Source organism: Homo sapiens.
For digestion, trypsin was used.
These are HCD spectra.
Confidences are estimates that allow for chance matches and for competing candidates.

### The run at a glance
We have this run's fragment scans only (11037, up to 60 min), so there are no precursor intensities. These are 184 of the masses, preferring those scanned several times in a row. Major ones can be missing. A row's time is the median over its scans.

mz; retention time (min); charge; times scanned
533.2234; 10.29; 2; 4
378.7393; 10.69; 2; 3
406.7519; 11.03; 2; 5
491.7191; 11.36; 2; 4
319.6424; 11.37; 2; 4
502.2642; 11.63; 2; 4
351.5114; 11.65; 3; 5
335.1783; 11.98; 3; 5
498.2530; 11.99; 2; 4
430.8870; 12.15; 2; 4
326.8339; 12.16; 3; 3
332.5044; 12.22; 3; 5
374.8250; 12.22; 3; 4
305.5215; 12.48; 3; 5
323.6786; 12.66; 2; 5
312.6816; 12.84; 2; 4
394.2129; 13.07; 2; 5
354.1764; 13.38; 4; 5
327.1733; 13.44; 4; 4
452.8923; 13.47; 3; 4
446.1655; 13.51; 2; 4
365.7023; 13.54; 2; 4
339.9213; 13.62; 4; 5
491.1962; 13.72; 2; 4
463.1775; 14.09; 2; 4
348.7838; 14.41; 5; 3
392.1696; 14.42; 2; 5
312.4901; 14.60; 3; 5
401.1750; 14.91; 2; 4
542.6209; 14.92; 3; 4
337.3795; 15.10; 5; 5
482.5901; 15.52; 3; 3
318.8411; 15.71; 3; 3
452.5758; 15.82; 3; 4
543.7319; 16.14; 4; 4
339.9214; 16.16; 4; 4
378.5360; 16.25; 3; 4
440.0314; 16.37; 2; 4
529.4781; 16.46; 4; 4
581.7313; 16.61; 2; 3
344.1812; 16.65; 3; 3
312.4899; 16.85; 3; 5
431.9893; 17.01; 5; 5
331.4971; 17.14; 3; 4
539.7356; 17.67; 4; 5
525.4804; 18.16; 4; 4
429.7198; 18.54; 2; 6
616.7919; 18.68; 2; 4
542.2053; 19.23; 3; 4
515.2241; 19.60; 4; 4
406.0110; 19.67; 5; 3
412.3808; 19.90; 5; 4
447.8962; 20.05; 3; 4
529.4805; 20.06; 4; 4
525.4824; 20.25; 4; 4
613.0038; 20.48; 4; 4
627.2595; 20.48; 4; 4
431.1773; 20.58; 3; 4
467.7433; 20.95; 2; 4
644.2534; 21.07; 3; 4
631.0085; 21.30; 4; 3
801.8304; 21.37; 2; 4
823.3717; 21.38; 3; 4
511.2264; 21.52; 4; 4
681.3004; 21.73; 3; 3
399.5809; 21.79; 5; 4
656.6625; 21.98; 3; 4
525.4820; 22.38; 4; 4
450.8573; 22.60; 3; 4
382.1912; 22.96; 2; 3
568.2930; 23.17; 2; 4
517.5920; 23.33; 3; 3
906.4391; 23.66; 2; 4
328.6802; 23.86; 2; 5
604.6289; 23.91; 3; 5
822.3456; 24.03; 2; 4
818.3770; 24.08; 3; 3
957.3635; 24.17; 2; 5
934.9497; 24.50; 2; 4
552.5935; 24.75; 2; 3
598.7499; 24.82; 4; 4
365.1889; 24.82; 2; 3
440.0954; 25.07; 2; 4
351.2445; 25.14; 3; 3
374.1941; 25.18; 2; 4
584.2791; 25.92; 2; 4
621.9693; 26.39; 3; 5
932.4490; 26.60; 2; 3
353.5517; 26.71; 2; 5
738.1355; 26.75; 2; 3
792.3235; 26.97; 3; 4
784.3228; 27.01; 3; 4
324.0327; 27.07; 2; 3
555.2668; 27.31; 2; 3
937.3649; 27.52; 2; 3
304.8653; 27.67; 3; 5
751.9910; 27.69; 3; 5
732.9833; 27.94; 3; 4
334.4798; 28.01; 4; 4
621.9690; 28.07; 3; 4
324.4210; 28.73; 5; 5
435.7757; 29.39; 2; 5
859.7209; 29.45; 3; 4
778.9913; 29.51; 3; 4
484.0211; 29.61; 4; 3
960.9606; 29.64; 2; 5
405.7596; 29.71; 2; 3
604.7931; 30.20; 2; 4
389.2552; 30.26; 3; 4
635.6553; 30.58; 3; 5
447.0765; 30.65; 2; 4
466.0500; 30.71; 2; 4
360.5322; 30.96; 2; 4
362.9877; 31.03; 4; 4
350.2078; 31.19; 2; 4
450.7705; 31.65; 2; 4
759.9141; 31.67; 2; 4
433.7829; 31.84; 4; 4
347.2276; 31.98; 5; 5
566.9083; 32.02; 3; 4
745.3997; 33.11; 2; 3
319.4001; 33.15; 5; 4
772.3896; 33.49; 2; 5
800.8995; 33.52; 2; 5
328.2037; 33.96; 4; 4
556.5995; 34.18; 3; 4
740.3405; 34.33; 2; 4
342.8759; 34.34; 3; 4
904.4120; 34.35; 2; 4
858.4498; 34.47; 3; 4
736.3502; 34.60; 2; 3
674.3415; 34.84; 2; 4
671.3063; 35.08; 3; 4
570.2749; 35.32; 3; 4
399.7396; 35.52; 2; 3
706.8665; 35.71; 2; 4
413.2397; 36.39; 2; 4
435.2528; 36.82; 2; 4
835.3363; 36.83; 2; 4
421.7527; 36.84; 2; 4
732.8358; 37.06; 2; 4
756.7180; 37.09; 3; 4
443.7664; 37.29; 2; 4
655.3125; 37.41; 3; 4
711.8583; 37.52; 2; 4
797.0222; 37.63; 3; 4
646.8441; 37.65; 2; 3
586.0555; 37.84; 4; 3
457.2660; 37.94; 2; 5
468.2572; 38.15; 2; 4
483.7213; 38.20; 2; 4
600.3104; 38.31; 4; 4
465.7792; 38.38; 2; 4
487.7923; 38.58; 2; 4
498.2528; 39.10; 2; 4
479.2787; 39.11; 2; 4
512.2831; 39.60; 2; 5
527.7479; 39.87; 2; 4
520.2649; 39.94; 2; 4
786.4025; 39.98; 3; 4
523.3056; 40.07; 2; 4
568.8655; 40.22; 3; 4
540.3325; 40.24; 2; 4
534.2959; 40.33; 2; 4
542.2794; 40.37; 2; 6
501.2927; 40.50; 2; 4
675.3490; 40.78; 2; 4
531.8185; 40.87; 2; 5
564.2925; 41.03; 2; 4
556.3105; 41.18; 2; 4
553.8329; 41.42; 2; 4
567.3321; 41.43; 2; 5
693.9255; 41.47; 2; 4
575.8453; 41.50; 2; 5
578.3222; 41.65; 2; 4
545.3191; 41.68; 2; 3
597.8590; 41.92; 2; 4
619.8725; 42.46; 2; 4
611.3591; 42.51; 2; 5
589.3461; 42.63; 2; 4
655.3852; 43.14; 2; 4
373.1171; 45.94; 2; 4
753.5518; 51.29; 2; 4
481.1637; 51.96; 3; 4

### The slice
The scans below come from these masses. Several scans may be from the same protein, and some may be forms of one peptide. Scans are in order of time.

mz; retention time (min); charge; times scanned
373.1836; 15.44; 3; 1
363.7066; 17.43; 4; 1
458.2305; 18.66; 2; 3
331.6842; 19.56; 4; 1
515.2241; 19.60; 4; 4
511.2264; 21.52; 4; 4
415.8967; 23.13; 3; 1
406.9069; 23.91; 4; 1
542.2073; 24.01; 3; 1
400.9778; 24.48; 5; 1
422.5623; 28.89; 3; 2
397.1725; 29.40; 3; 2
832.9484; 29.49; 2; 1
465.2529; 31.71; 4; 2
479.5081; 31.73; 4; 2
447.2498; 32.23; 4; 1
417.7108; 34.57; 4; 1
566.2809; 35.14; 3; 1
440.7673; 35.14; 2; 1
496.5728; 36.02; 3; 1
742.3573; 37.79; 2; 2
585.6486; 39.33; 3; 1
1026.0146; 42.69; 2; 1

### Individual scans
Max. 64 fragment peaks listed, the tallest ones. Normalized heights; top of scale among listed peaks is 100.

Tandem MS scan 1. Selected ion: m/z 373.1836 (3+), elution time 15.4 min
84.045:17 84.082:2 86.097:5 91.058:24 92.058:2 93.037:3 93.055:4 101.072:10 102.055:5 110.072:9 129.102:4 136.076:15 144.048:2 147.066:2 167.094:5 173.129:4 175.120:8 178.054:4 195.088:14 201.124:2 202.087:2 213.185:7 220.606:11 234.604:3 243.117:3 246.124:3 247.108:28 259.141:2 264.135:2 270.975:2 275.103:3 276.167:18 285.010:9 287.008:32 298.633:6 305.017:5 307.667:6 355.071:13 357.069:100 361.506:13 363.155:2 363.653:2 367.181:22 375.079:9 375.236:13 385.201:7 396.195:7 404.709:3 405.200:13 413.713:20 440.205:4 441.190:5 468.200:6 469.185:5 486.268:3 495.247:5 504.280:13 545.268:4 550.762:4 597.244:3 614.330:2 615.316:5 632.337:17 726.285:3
Putative peptide: QYGHQEVTR (prob. 99%)
Fragment matches:
84.045,imm(E-18)
101.072,a1
102.055,imm(E)
110.072,imm(H)
136.076,imm(Y)
175.120,y1
234.604,b4-18^2
259.141,y2-17
264.135,a2
275.103,b2-17
276.167,y2
298.633,b5-18^2
307.667,y5-18^2
363.155,b6-18^2
367.181,parent-18^3
375.236,y3
385.201,y6^2
404.709,y7-18^2
405.200,y7-17^2
413.713,y7^2
468.200,b4-18
469.185,b4-17
486.268,y4-18
495.247,y8^2
504.280,y4
597.244,b5-17
614.330,y5-18
615.316,y5-17
632.337,y5
726.285,b6-17

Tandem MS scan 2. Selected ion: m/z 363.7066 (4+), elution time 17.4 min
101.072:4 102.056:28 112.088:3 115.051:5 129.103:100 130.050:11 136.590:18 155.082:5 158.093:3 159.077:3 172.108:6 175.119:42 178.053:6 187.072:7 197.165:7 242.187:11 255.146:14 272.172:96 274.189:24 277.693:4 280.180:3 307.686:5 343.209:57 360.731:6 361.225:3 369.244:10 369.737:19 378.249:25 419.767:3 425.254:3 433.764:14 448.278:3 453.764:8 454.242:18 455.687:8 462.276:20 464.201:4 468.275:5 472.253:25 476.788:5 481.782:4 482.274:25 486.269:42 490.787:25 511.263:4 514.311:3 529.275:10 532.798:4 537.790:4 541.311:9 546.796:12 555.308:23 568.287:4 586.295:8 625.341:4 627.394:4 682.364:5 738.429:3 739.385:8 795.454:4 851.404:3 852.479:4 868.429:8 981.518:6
Putative peptide: KLGVRPSQGGEAPR (prob. 99%)
Fragment matches:
101.072,imm(Q)
102.056,imm(E)
112.088,imm(R-17)
115.051,int. GG
136.590,y2^2
158.093,y1-17
159.077,int. GE-28
172.108,y3^2
175.119,y1
187.072,int. GE
242.187,b2
255.146,y2-17
272.172,y2
277.693,b5^2
343.209,y3
360.731,b7-18^2
361.225,b7-17^2
369.737,b7^2
425.254,b8-17^2
433.764,b8^2
453.764,b9-17^2
454.242,y4-18
462.276,b9^2
472.253,y4
481.782,b10-18^2
482.274,b10-17^2
490.787,b10^2
511.263,y5-18
529.275,y5
546.796,b11-17^2
555.308,b11^2
568.287,y6-18
586.295,y6

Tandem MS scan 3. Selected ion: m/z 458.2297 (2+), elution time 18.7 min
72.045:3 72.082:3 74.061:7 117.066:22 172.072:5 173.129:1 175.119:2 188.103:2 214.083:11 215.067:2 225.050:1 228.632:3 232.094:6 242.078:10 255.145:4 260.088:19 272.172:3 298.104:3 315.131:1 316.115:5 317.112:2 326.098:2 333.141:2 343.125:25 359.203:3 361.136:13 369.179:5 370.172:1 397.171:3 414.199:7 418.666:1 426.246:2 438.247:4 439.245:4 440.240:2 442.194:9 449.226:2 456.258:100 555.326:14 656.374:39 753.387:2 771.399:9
Putative peptide: [+57.0215]-SDTVPSPR (prob. 85%)
Fragment matches:
72.082,imm(V)
74.061,imm(T)
117.066,a1
175.119,y1
228.632,y4^2
232.094,a2
242.078,b2-18
255.145,y2-17
260.088,b2
272.172,y2
333.141,a3
343.125,b3-18
359.203,y3
361.136,b3
438.247,y4-18
442.194,b4-18
449.226,parent-18^2
456.258,y4
555.326,y5
656.374,y6
753.387,y7-18
771.399,y7

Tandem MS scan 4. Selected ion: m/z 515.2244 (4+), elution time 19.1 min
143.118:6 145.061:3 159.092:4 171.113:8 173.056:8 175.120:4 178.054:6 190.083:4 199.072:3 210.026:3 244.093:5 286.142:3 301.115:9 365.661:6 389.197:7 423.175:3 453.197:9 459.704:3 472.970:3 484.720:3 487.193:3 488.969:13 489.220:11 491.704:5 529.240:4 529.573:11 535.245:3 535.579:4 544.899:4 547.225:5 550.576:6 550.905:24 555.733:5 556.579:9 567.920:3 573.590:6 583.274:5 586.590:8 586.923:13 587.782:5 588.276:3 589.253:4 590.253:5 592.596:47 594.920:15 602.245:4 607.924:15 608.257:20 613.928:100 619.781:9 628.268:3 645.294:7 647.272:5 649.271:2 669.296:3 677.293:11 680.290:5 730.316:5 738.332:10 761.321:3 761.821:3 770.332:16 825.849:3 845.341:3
Putative peptide: no reliable match

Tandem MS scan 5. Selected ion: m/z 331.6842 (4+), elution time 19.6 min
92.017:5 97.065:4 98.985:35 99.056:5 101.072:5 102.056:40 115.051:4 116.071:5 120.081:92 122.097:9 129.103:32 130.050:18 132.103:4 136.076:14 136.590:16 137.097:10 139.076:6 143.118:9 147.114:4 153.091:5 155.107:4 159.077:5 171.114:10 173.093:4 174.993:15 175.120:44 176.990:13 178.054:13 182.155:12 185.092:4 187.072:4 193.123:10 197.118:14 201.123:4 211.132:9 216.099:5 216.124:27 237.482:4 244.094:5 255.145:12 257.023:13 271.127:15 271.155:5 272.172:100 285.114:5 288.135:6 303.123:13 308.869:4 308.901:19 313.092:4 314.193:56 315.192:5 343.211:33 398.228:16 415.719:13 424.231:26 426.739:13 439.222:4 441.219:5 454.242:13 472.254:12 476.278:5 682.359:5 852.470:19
Relative to scan 2, the neutral mass is about 128.09 Da lighter. Shared peaks include that scan's y1, y2, y2^2, y3 and y4. Moved by the same mass, divided by the ion's charge: that scan's b9^2 to 398.228 (b8^2 here), b10^2 to 426.739 (b9^2 here).
Putative peptide: LGVRPSQGGEAPR (prob. 99%)
Fragment matches:
101.072,imm(Q)
102.056,imm(E)
136.590,y2^2
143.118,a2
171.114,b2
175.120,y1
244.094,int. GGE
255.145,y2-17
272.172,y2
343.211,y3
398.228,b8^2
426.739,b9^2
454.242,y4-18
472.254,y4
852.470,b9

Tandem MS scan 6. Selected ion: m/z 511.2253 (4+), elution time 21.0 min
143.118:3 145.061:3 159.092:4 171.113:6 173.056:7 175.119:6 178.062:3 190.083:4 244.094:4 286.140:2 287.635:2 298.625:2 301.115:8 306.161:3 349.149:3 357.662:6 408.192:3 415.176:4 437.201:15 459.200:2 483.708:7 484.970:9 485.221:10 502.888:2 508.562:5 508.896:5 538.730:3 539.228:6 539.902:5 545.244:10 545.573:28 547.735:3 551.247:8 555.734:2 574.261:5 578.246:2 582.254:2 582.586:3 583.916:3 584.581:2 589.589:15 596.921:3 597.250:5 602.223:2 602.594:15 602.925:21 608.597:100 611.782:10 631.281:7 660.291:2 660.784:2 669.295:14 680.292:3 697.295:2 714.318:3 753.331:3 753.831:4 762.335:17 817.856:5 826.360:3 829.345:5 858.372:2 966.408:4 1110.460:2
Putative peptide: IGDQWDKQH[+57.0215]DMGHMMR (prob. 35%); else IGDQWDK[+57.0215]QHDMGHMMR (prob. 15%); else IGDQWDKQHD[+57.0215]MGHMMR (prob. 15%)
Fragment matches (best match):
143.118,a2
159.092,imm(W)
171.113,b2
175.119,y1
286.140,b3
287.635,y4^2
306.161,y2
437.201,y3
574.261,y4
631.281,y5
697.295,b6-18

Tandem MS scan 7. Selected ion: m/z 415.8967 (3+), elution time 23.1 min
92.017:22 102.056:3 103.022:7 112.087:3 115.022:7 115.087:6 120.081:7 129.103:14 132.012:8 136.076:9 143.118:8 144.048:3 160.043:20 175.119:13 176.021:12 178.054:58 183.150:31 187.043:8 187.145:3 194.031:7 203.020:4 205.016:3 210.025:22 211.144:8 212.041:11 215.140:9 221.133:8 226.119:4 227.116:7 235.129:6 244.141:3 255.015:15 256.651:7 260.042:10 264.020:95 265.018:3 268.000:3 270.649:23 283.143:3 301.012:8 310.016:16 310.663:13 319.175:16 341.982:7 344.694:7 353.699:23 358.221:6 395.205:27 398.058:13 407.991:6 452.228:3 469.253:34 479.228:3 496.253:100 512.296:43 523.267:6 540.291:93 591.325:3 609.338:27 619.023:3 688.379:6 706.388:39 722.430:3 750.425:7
Putative peptide: SRPQAPITGYR (prob. 99%)
Fragment matches:
112.087,imm(R-17)
136.076,imm(Y)
175.119,y1
183.150,int. PI-28
187.145,int. IT-28
211.144,int. PI
215.140,int. IT
226.119,int. PQ
227.116,b2-17
235.129,b4^2
244.141,b2
270.649,b5^2
310.663,b6-17^2
319.175,b6^2
344.694,y6-18^2
353.699,y6^2
395.205,y3
452.228,b4-17
469.253,b4
479.228,y4-17
496.253,y4
512.296,a5
523.267,b5-17
540.291,b5
591.325,y5-18
609.338,y5
688.379,y6-18
706.388,y6
722.430,a7
750.425,b7

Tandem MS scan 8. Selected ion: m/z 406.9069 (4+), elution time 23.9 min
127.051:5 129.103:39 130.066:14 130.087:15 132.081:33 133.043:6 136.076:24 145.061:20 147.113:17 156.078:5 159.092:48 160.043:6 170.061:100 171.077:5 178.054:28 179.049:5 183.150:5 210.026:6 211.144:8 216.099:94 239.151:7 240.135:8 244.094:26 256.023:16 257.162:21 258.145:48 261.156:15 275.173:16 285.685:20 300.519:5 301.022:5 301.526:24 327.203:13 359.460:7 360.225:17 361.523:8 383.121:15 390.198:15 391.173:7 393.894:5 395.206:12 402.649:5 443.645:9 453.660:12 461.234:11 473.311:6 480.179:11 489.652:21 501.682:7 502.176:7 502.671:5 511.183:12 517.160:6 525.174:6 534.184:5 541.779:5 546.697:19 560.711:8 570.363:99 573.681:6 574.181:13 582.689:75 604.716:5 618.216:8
Putative peptide: WC[+57.0215]GTTQNYDADQK plus a calcium ion in place of two protons (+37.947 Da), site not determined (prob. 40%)
Fragment matches:
129.103,y1-18
130.087,y1-17
133.043,imm(C(cam))
136.076,imm(Y)
147.113,y1
159.092,imm(W)
257.162,y2-18
258.145,y2-17
275.173,y2
390.198,y3
402.649,parent-17^4
461.234,y4
501.682,y8-17^2
560.711,y9^2

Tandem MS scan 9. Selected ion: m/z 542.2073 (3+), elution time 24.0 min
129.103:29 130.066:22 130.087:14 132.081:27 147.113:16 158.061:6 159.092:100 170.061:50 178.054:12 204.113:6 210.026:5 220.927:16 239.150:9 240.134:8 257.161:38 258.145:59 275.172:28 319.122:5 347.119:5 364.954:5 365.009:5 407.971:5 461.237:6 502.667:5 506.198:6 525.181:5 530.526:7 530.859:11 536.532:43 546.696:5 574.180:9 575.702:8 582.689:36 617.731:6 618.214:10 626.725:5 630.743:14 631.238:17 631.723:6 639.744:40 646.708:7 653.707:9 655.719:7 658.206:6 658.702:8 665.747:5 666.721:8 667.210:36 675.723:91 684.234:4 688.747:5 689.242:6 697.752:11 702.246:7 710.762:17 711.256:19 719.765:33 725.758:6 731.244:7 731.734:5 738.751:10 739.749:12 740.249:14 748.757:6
Putative peptide: WC[+57.0215]GTTQNYDADQK and a calcium ion in place of two protons (+37.947 Da), position not fixed by the fragments (prob. 40%)
Fragment matches:
129.103,y1-18
130.087,y1-17
147.113,y1
159.092,imm(W)
257.161,y2-18
258.145,y2-17
275.172,y2
319.122,a2
347.119,b2
461.237,y4
536.532,parent-17^3
630.743,y11-18^2
631.238,y11-17^2
639.744,y11^2
710.762,y12-18^2
711.256,y12-17^2
719.765,y12^2

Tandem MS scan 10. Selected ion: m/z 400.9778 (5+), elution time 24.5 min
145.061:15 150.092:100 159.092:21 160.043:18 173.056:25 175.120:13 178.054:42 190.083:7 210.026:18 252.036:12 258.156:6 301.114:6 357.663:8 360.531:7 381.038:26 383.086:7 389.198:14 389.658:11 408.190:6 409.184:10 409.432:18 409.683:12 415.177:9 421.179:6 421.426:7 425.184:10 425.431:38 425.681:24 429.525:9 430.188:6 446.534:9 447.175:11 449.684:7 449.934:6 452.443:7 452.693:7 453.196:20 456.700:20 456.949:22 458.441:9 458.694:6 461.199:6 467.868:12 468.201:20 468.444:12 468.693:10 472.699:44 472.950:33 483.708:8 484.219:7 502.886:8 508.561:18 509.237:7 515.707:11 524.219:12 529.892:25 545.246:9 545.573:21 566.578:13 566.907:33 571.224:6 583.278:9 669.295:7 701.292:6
Putative peptide: IGDQWDKQHDMGHM[+15.9949]MR (prob. 45%); else IGDQWDKQHDMGHMM[+15.9949]R (prob. 45%); else IGDQWDKQHDM[+15.9949]GHMMR (prob. 5%)
Fragment matches (best match):
159.092,imm(W)
175.120,y1
357.663,y6-64^2
389.198,y3-64
389.658,y6^2
415.177,y7-64^2
429.525,y10^3
447.175,y7^2
453.196,y3
467.868,y11^3
468.201,y11^3+i
483.708,y8-64^2
515.707,y8^2
529.892,y12^3
571.224,y9-17^2
583.278,y5-64
669.295,b11-17^2
701.292,y11^2

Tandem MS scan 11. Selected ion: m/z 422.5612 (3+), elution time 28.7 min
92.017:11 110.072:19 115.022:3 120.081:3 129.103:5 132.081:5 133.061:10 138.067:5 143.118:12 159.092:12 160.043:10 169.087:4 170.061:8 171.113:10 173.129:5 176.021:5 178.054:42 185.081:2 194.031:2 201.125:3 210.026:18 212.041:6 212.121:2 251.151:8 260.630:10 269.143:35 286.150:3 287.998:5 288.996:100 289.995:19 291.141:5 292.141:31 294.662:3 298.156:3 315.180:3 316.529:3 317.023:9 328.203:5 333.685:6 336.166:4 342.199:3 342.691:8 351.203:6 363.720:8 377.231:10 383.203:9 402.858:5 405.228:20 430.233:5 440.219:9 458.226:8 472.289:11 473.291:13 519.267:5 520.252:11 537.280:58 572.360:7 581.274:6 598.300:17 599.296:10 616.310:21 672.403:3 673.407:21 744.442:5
Putative peptide: WKEATIPGHLN (prob. 99%)
Fragment matches:
110.072,imm(H)
133.061,y1
159.092,imm(W)
260.630,y5-17^2
269.143,y5^2
292.141,int. PGH
298.156,b2-17
315.180,b2
383.203,y3
405.228,int. IPGH
430.233,int. KEAT
440.219,y4
520.252,y5-17
537.280,y5
598.300,b5-18
616.310,b5

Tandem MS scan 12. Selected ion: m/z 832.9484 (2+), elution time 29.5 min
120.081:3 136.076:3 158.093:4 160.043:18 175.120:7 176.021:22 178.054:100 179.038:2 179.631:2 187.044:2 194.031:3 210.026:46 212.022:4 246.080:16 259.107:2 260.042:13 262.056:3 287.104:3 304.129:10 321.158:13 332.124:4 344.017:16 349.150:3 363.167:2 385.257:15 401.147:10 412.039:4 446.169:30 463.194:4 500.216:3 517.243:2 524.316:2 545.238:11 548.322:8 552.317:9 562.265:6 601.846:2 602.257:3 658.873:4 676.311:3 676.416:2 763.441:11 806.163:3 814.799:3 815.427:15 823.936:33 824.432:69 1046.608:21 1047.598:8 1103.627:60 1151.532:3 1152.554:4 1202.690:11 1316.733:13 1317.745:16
Putative peptide: [+57.0215]-QYNVGPSVSKYPLR (prob. 25%)
Fragment matches:
136.076,imm(Y)
158.093,a1
175.120,y1
321.158,a2
332.124,b2-17
349.150,b2
385.257,y3
446.169,b3-17
463.194,b3
545.238,b4-17
548.322,y4
552.317,y10^2
562.265,b4
601.846,y11^2
602.257,b5-17
658.873,y12^2
676.416,y5
763.441,y6
823.936,parent-18^2
824.432,parent-17^2
1046.608,y9
1103.627,y10
1202.690,y11
1316.733,y12
1317.745,y12+i

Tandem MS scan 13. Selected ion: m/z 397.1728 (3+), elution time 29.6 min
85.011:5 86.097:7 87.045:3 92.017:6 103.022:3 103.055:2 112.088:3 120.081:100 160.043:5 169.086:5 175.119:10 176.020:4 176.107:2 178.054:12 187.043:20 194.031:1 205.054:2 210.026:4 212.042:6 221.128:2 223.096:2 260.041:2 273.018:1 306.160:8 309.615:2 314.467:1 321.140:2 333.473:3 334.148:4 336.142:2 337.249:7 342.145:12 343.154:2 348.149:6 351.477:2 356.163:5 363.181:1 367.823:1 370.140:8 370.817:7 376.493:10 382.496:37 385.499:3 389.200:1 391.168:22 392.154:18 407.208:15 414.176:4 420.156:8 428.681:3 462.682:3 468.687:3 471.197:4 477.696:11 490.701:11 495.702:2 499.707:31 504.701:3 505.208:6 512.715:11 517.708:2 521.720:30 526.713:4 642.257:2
Putative peptide: FTNIGPDTMR + a calcium ion in place of two protons (+37.947 Da) (site open) (prob. 90%)
Fragment matches:
86.097,imm(L/I)
112.088,imm(R-17)
120.081,imm(F)
175.119,y1
221.128,a2
306.160,y2
314.467,y8^3
348.149,y9^3
389.200,y3-18
391.168,parent-18^3
407.208,y3
414.176,y7^2
462.682,y8-17^2
471.197,y8^2
512.715,y9-18^2
521.720,y9^2

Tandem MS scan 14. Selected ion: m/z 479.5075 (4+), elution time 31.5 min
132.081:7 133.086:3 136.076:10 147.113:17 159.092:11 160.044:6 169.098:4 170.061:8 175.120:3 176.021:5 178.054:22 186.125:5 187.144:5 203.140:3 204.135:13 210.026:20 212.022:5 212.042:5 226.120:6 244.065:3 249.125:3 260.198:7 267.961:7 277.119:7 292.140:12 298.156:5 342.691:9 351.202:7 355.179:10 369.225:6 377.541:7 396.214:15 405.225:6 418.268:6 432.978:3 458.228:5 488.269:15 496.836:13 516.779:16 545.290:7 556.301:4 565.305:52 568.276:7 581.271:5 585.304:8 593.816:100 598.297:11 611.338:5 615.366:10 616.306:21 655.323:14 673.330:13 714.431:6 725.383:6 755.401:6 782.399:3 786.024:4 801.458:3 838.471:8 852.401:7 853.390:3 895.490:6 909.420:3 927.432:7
Putative peptide: [+57.0215]-WKEATIPGHLNSYTIK (prob. 40%); else WK[+57.0215]EATIPGHLNSYTIK (prob. 10%); else WKE[+57.0215]ATIPGHLNSYTIK (prob. 10%); else WKEATIPGH[+57.0215]LNSYTIK (prob. 10%)
Fragment matches (best match):
136.076,imm(Y)
147.113,y1
159.092,imm(W)
260.198,y2
292.140,int. PGH
355.179,b2-17
405.225,int. IPGH
488.269,y8^2
516.779,y9^2
556.301,y10-18^2
565.305,y10^2
611.338,y5
655.323,b5-18
673.330,b5
725.383,y6
838.471,y7

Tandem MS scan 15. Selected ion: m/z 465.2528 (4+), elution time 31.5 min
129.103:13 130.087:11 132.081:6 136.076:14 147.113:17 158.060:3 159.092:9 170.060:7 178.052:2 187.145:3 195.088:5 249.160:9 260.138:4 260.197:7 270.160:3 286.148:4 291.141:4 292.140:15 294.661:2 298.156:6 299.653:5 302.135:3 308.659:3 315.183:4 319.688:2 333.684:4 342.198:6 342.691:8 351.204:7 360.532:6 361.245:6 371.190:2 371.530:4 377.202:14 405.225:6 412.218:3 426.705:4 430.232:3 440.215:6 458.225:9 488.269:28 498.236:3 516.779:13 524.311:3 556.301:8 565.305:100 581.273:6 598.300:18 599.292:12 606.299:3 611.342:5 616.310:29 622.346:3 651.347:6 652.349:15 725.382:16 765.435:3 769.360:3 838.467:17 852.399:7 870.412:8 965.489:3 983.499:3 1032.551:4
Against scan 11, this peptide measures about 592.32 Da heavier. Recurring here: scan 11's b2 and b5. Moved by the same mass, divided by the ion's charge: that scan's y1 to 725.382 (y6 here), y4 to 1032.551 (y9 here), y5^2 to 565.305 (y10^2 here).
Putative peptide: WKEATIPGHLNSYTIK (prob. 99%)
Fragment matches:
129.103,y1-18
130.087,y1-17
136.076,imm(Y)
147.113,y1
159.092,imm(W)
195.088,int. GH
260.197,y2
292.140,int. PGH
298.156,b2-17
299.653,b5-18^2
302.135,int. EAT
308.659,b5^2
315.183,b2
361.245,y3
377.202,y10^3
405.225,int. IPGH
430.232,int. KEAT
488.269,y8^2
498.236,b4-17
516.779,y9^2
524.311,y4
556.301,y10-18^2
565.305,y10^2
598.300,b5-18
606.299,int. PGHLNS
611.342,y5
616.310,b5
725.382,y6
838.467,y7
1032.551,y9

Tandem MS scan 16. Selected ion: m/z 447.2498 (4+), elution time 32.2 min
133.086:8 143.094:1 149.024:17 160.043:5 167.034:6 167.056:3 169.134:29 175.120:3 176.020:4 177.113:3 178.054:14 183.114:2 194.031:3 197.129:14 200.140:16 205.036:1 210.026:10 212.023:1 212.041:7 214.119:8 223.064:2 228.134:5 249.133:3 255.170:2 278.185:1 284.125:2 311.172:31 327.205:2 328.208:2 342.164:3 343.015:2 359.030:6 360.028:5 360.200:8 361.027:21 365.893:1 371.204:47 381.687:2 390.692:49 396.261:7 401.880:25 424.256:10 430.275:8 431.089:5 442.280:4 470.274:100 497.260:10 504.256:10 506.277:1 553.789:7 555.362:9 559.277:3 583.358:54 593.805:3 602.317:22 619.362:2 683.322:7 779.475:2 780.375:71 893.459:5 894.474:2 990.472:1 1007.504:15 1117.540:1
Putative peptide: RVDVIPVNLPGEHGQR (prob. 99%)
Fragment matches:
169.134,int. PV-28
175.120,y1
197.129,int. PV
200.140,int. NL-28
214.119,int. VN
228.134,int. NL
249.133,y4^2
284.125,int. PGE
311.172,int. PVN
327.205,int. VNL
342.164,y6^2
360.200,y3
371.204,b3
381.687,y7-18^2
390.692,y7^2
401.880,y11^3
424.256,int. IPVN
442.280,a4
470.274,b4
497.260,y4
504.256,y9^2
553.789,y10^2
555.362,a5
583.358,b5
593.805,y11-17^2
602.317,y11^2
683.322,y6
779.475,b7
780.375,y7
893.459,y8
990.472,y9-17
1007.504,y9

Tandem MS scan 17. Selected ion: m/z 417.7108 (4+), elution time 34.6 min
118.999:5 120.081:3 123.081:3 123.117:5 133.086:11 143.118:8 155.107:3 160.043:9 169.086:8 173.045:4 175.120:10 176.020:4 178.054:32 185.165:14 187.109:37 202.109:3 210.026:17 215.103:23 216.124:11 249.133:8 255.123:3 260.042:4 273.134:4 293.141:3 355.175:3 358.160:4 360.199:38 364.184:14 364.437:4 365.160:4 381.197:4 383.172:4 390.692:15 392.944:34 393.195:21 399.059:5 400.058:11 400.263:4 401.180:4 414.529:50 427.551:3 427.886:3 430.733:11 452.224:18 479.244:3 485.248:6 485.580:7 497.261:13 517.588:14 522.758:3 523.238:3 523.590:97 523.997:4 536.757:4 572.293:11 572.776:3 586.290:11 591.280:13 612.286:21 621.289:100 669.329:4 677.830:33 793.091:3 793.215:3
Relative to scan 16, this peptide measures about 118.16 Da lighter. Shared peaks include scan 16's y1, y3, y4 and y4^2.
Putative peptide: VDVIPVNLPGEHGQR, carrying a calcium ion in place of two protons (+37.947 Da) at an undetermined site (prob. 90%)
Fragment matches:
175.120,y1
187.109,a2
215.103,b2
249.133,y4^2
360.199,y3
392.944,y14^4
393.195,y14^4+i
414.529,y11^3
452.224,y12^3
485.248,y13^3
485.580,y13^3+i
497.261,y4
523.590,y14^3
612.286,y11-18^2
621.289,y11^2
677.830,y12^2

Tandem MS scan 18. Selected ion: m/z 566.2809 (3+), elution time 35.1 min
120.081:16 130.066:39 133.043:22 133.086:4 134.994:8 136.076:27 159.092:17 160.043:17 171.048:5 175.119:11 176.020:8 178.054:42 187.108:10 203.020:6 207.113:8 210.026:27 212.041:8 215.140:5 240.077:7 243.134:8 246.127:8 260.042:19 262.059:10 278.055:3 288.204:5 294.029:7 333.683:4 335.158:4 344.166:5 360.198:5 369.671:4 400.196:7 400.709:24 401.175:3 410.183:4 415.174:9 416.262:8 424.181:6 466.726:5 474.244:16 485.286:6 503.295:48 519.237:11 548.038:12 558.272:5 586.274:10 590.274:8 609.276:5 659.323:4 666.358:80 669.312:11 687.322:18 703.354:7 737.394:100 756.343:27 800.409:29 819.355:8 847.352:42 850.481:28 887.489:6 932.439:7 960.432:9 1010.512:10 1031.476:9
Putative peptide: GRGEWTC[+57.0215]IAYSQLR (prob. 99%)
Fragment matches:
133.043,imm(C(cam))
136.076,imm(Y)
159.092,imm(W)
175.119,y1
288.204,y2
333.683,y5^2
335.158,b6-18^2
344.166,b6^2
360.198,y6-18^2
400.196,b4
415.174,b7-18^2
416.262,y3
424.181,b7^2
485.286,y4-18
503.295,y4
586.274,b5
659.323,a6
666.358,y5
669.312,b6-18
687.322,b6
737.394,y6
819.355,a7
847.352,b7
850.481,y7
932.439,a8
960.432,b8
1010.512,y8
1031.476,b9

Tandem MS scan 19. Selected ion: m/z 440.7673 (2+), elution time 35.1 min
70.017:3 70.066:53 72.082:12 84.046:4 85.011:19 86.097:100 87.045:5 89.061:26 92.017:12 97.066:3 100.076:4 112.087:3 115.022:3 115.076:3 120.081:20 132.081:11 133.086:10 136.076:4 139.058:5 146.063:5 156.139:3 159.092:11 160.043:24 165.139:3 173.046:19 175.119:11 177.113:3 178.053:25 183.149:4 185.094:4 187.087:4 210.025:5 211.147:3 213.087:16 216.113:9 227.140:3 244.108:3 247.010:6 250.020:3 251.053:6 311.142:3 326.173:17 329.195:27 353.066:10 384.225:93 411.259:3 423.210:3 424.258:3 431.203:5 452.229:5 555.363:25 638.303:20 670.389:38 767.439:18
Putative peptide: IPDLLPGR (prob. 95%)
Fragment matches:
70.066,imm(P)
86.097,imm(L/I)
112.087,imm(R-17)
175.119,y1
183.149,a2
185.094,int. PD-28
211.147,b2
213.087,int. PD
326.173,b3
329.195,y3
384.225,y7^2
555.363,y5
670.389,y6
767.439,y7

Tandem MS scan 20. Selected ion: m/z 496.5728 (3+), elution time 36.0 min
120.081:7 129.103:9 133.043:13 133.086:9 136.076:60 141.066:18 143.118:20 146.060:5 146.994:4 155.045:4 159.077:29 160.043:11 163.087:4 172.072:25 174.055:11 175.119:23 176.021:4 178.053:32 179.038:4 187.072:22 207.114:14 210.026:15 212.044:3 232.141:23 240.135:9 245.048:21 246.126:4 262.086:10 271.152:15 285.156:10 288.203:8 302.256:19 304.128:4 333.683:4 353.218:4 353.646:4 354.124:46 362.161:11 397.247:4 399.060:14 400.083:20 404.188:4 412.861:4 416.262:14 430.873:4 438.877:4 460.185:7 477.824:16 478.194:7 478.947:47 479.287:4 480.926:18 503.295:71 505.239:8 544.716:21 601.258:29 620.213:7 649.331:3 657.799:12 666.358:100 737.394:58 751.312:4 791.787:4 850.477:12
Against scan 18, this peptide measures about 209.12 Da lighter. The peaks in common include scan 18's y1, y2, y3, y4, y5, y5^2, y6 and y7. Moved by the same mass: scan 18's b6 to 478.194 (b4 here), b8 to 751.312 (b6 here).
Putative peptide: GEW[+3.9949]TC[+57.0215]IAYSQLR (prob. 90%)
Fragment matches:
133.043,imm(C(cam))
136.076,imm(Y)
159.077,a2
175.119,y1
187.072,b2
262.086,int. TC[+57.0215]
288.203,y2
333.683,y5^2
416.262,y3
460.185,b4-18
478.194,b4
503.295,y4
620.213,b5-18
649.331,y5-17
666.358,y5
737.394,y6
751.312,b6
850.477,y7

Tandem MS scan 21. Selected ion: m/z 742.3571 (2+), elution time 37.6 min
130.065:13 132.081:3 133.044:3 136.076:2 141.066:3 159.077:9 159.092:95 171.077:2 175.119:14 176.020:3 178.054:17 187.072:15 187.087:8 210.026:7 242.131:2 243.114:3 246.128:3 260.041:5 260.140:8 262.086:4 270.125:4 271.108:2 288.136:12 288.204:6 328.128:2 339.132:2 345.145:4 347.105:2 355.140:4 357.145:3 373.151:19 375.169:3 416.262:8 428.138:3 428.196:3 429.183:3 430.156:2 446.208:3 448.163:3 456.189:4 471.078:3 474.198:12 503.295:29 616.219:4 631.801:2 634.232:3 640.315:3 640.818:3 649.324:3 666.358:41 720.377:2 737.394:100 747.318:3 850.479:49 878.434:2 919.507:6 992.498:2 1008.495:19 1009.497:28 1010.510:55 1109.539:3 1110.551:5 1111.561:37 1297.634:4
Compared with scan 20, this peptide measures about 4.00 Da lighter. Recurring here: scan 20's b2, y1, y2, y3, y4, y5, y6 and y7. Shifted by that mass: scan 20's b4 to 474.198, b6 to 747.318.
Putative peptide: GEWTC[+57.0215]IAYSQLR (prob. 99%)
Fragment matches:
133.044,imm(C(cam))
136.076,imm(Y)
159.077,a2
159.092,imm(W)
175.119,y1
187.072,b2
260.140,int. WT-28
262.086,int. TC[+57.0215]
270.125,int. WT-18
288.136,int. WT
288.204,y2
355.140,b3-18
373.151,b3
375.169,int. TC[+57.0215]I
416.262,y3
430.156,int. WTC[+57.0215]-18
446.208,a4
448.163,int. WTC[+57.0215]
456.189,b4-18
474.198,b4
503.295,y4
616.219,b5-18
634.232,b5
640.315,y10-18^2
640.818,y10-18^2+i
649.324,y10^2
666.358,y5
737.394,y6
747.318,b6
850.479,y7
992.498,y8-18
1010.510,y8
1111.561,y9
1297.634,y10

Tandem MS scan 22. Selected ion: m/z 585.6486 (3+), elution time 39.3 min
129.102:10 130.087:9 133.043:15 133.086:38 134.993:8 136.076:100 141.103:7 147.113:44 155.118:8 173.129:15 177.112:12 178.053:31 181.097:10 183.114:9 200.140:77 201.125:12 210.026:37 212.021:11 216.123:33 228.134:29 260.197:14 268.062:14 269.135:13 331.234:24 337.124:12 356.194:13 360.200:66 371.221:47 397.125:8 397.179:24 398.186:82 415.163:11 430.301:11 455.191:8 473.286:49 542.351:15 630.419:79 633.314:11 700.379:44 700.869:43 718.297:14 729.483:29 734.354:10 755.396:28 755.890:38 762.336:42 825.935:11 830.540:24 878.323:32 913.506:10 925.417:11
Putative peptide: NLQPASEYTVSLVAIK and a sodium ion in place of a proton (+21.982 Da), position not fixed by the fragments (prob. 90%)
Fragment matches:
129.102,y1-18
130.087,y1-17
136.076,imm(Y)
147.113,y1
173.129,int. TV-28
183.114,int. TV-18
200.140,a2
201.125,int. TV
228.134,b2
260.197,y2
331.234,y3
356.194,b3
430.301,y4
630.419,y6
700.379,y13^2
729.483,y7
755.396,y14-18^2
755.890,y14-17^2
762.336,b7
830.540,y8
925.417,b8

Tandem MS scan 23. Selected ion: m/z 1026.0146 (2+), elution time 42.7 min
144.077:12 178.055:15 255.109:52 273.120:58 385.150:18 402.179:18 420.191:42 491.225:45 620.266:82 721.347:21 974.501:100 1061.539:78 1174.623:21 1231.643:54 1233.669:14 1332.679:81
Putative peptide: [+57.0215]-NTFAEVTGLSPGVTYYFK (prob. 75%)
Fragment matches:
144.077,a1
255.109,b2-18
273.120,b2
402.179,b3-18
420.191,b3
491.225,b4
620.266,b5
721.347,y5
974.501,y8
1061.539,y9
1174.623,y10
1231.643,y11
1332.679,y12

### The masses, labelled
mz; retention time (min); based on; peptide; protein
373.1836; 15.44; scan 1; QYGHQEVTR; FN1
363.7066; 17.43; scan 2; KLGVRPSQGGEAPR; FN1
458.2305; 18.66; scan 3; [+57.0215]-SDTVPSPR; FN1
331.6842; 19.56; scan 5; LGVRPSQGGEAPR; FN1
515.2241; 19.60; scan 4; no label; -
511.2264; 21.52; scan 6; IGDQWDKQH[+57.0215]DMGHMMR (only a guess); FN1, if the peptide is right
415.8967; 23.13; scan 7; SRPQAPITGYR; FN1
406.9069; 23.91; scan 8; WC[+57.0215]GTTQNYDADQK + a calcium ion in place of two protons (+37.947 Da) (site open) (only a guess); FN1, if the peptide is right
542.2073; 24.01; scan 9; WC[+57.0215]GTTQNYDADQK + a calcium ion in place of two protons (+37.947 Da) (site open) (only a guess); FN1, if the peptide is right
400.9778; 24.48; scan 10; IGDQWDKQHDMGHM[+15.9949]MR (site uncertain); FN1
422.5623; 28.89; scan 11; WKEATIPGHLN; FN1
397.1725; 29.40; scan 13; FTNIGPDTMR and a calcium ion in place of two protons (+37.947 Da), position not fixed by the fragments; FN1
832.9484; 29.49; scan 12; [+57.0215]-QYNVGPSVSKYPLR (only a guess); FN1, if the peptide is right
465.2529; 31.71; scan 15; WKEATIPGHLNSYTIK; FN1
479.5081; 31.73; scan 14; [+57.0215]-WKEATIPGHLNSYTIK (only a guess); FN1, if the peptide is right
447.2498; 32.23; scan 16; RVDVIPVNLPGEHGQR; FN1
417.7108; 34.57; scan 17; VDVIPVNLPGEHGQR + a calcium ion in place of two protons (+37.947 Da) (site open); FN1
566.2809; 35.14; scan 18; GRGEWTC[+57.0215]IAYSQLR; FN1
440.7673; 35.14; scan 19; IPDLLPGR; FN1
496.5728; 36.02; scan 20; GEW[+3.9949]TC[+57.0215]IAYSQLR; FN1
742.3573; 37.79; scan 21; GEWTC[+57.0215]IAYSQLR; FN1
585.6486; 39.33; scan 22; NLQPASEYTVSLVAIK with a sodium ion in place of a proton (+21.982 Da); the site is not settled; FN1
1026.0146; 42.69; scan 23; [+57.0215]-NTFAEVTGLSPGVTYYFK (uncertain); FN1, if the peptide is right

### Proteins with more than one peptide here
- Scans 1, 2, 3, 5, 7, 10, 11, 13, 15, 16, 17, 18, 19, 20, 21 and 22: 15 peptides of Fibronectin (FN1, P02751). These scans cover residues 480-495, 502-515, 654-669, 686-694, 777-784, 832-842, 904-911, 938-953, 1055-1070, 1116-1129 and 1366-1375 of its 2477 residues. Scans 6, 8, 9, 12, 14 and 23 may belong here too.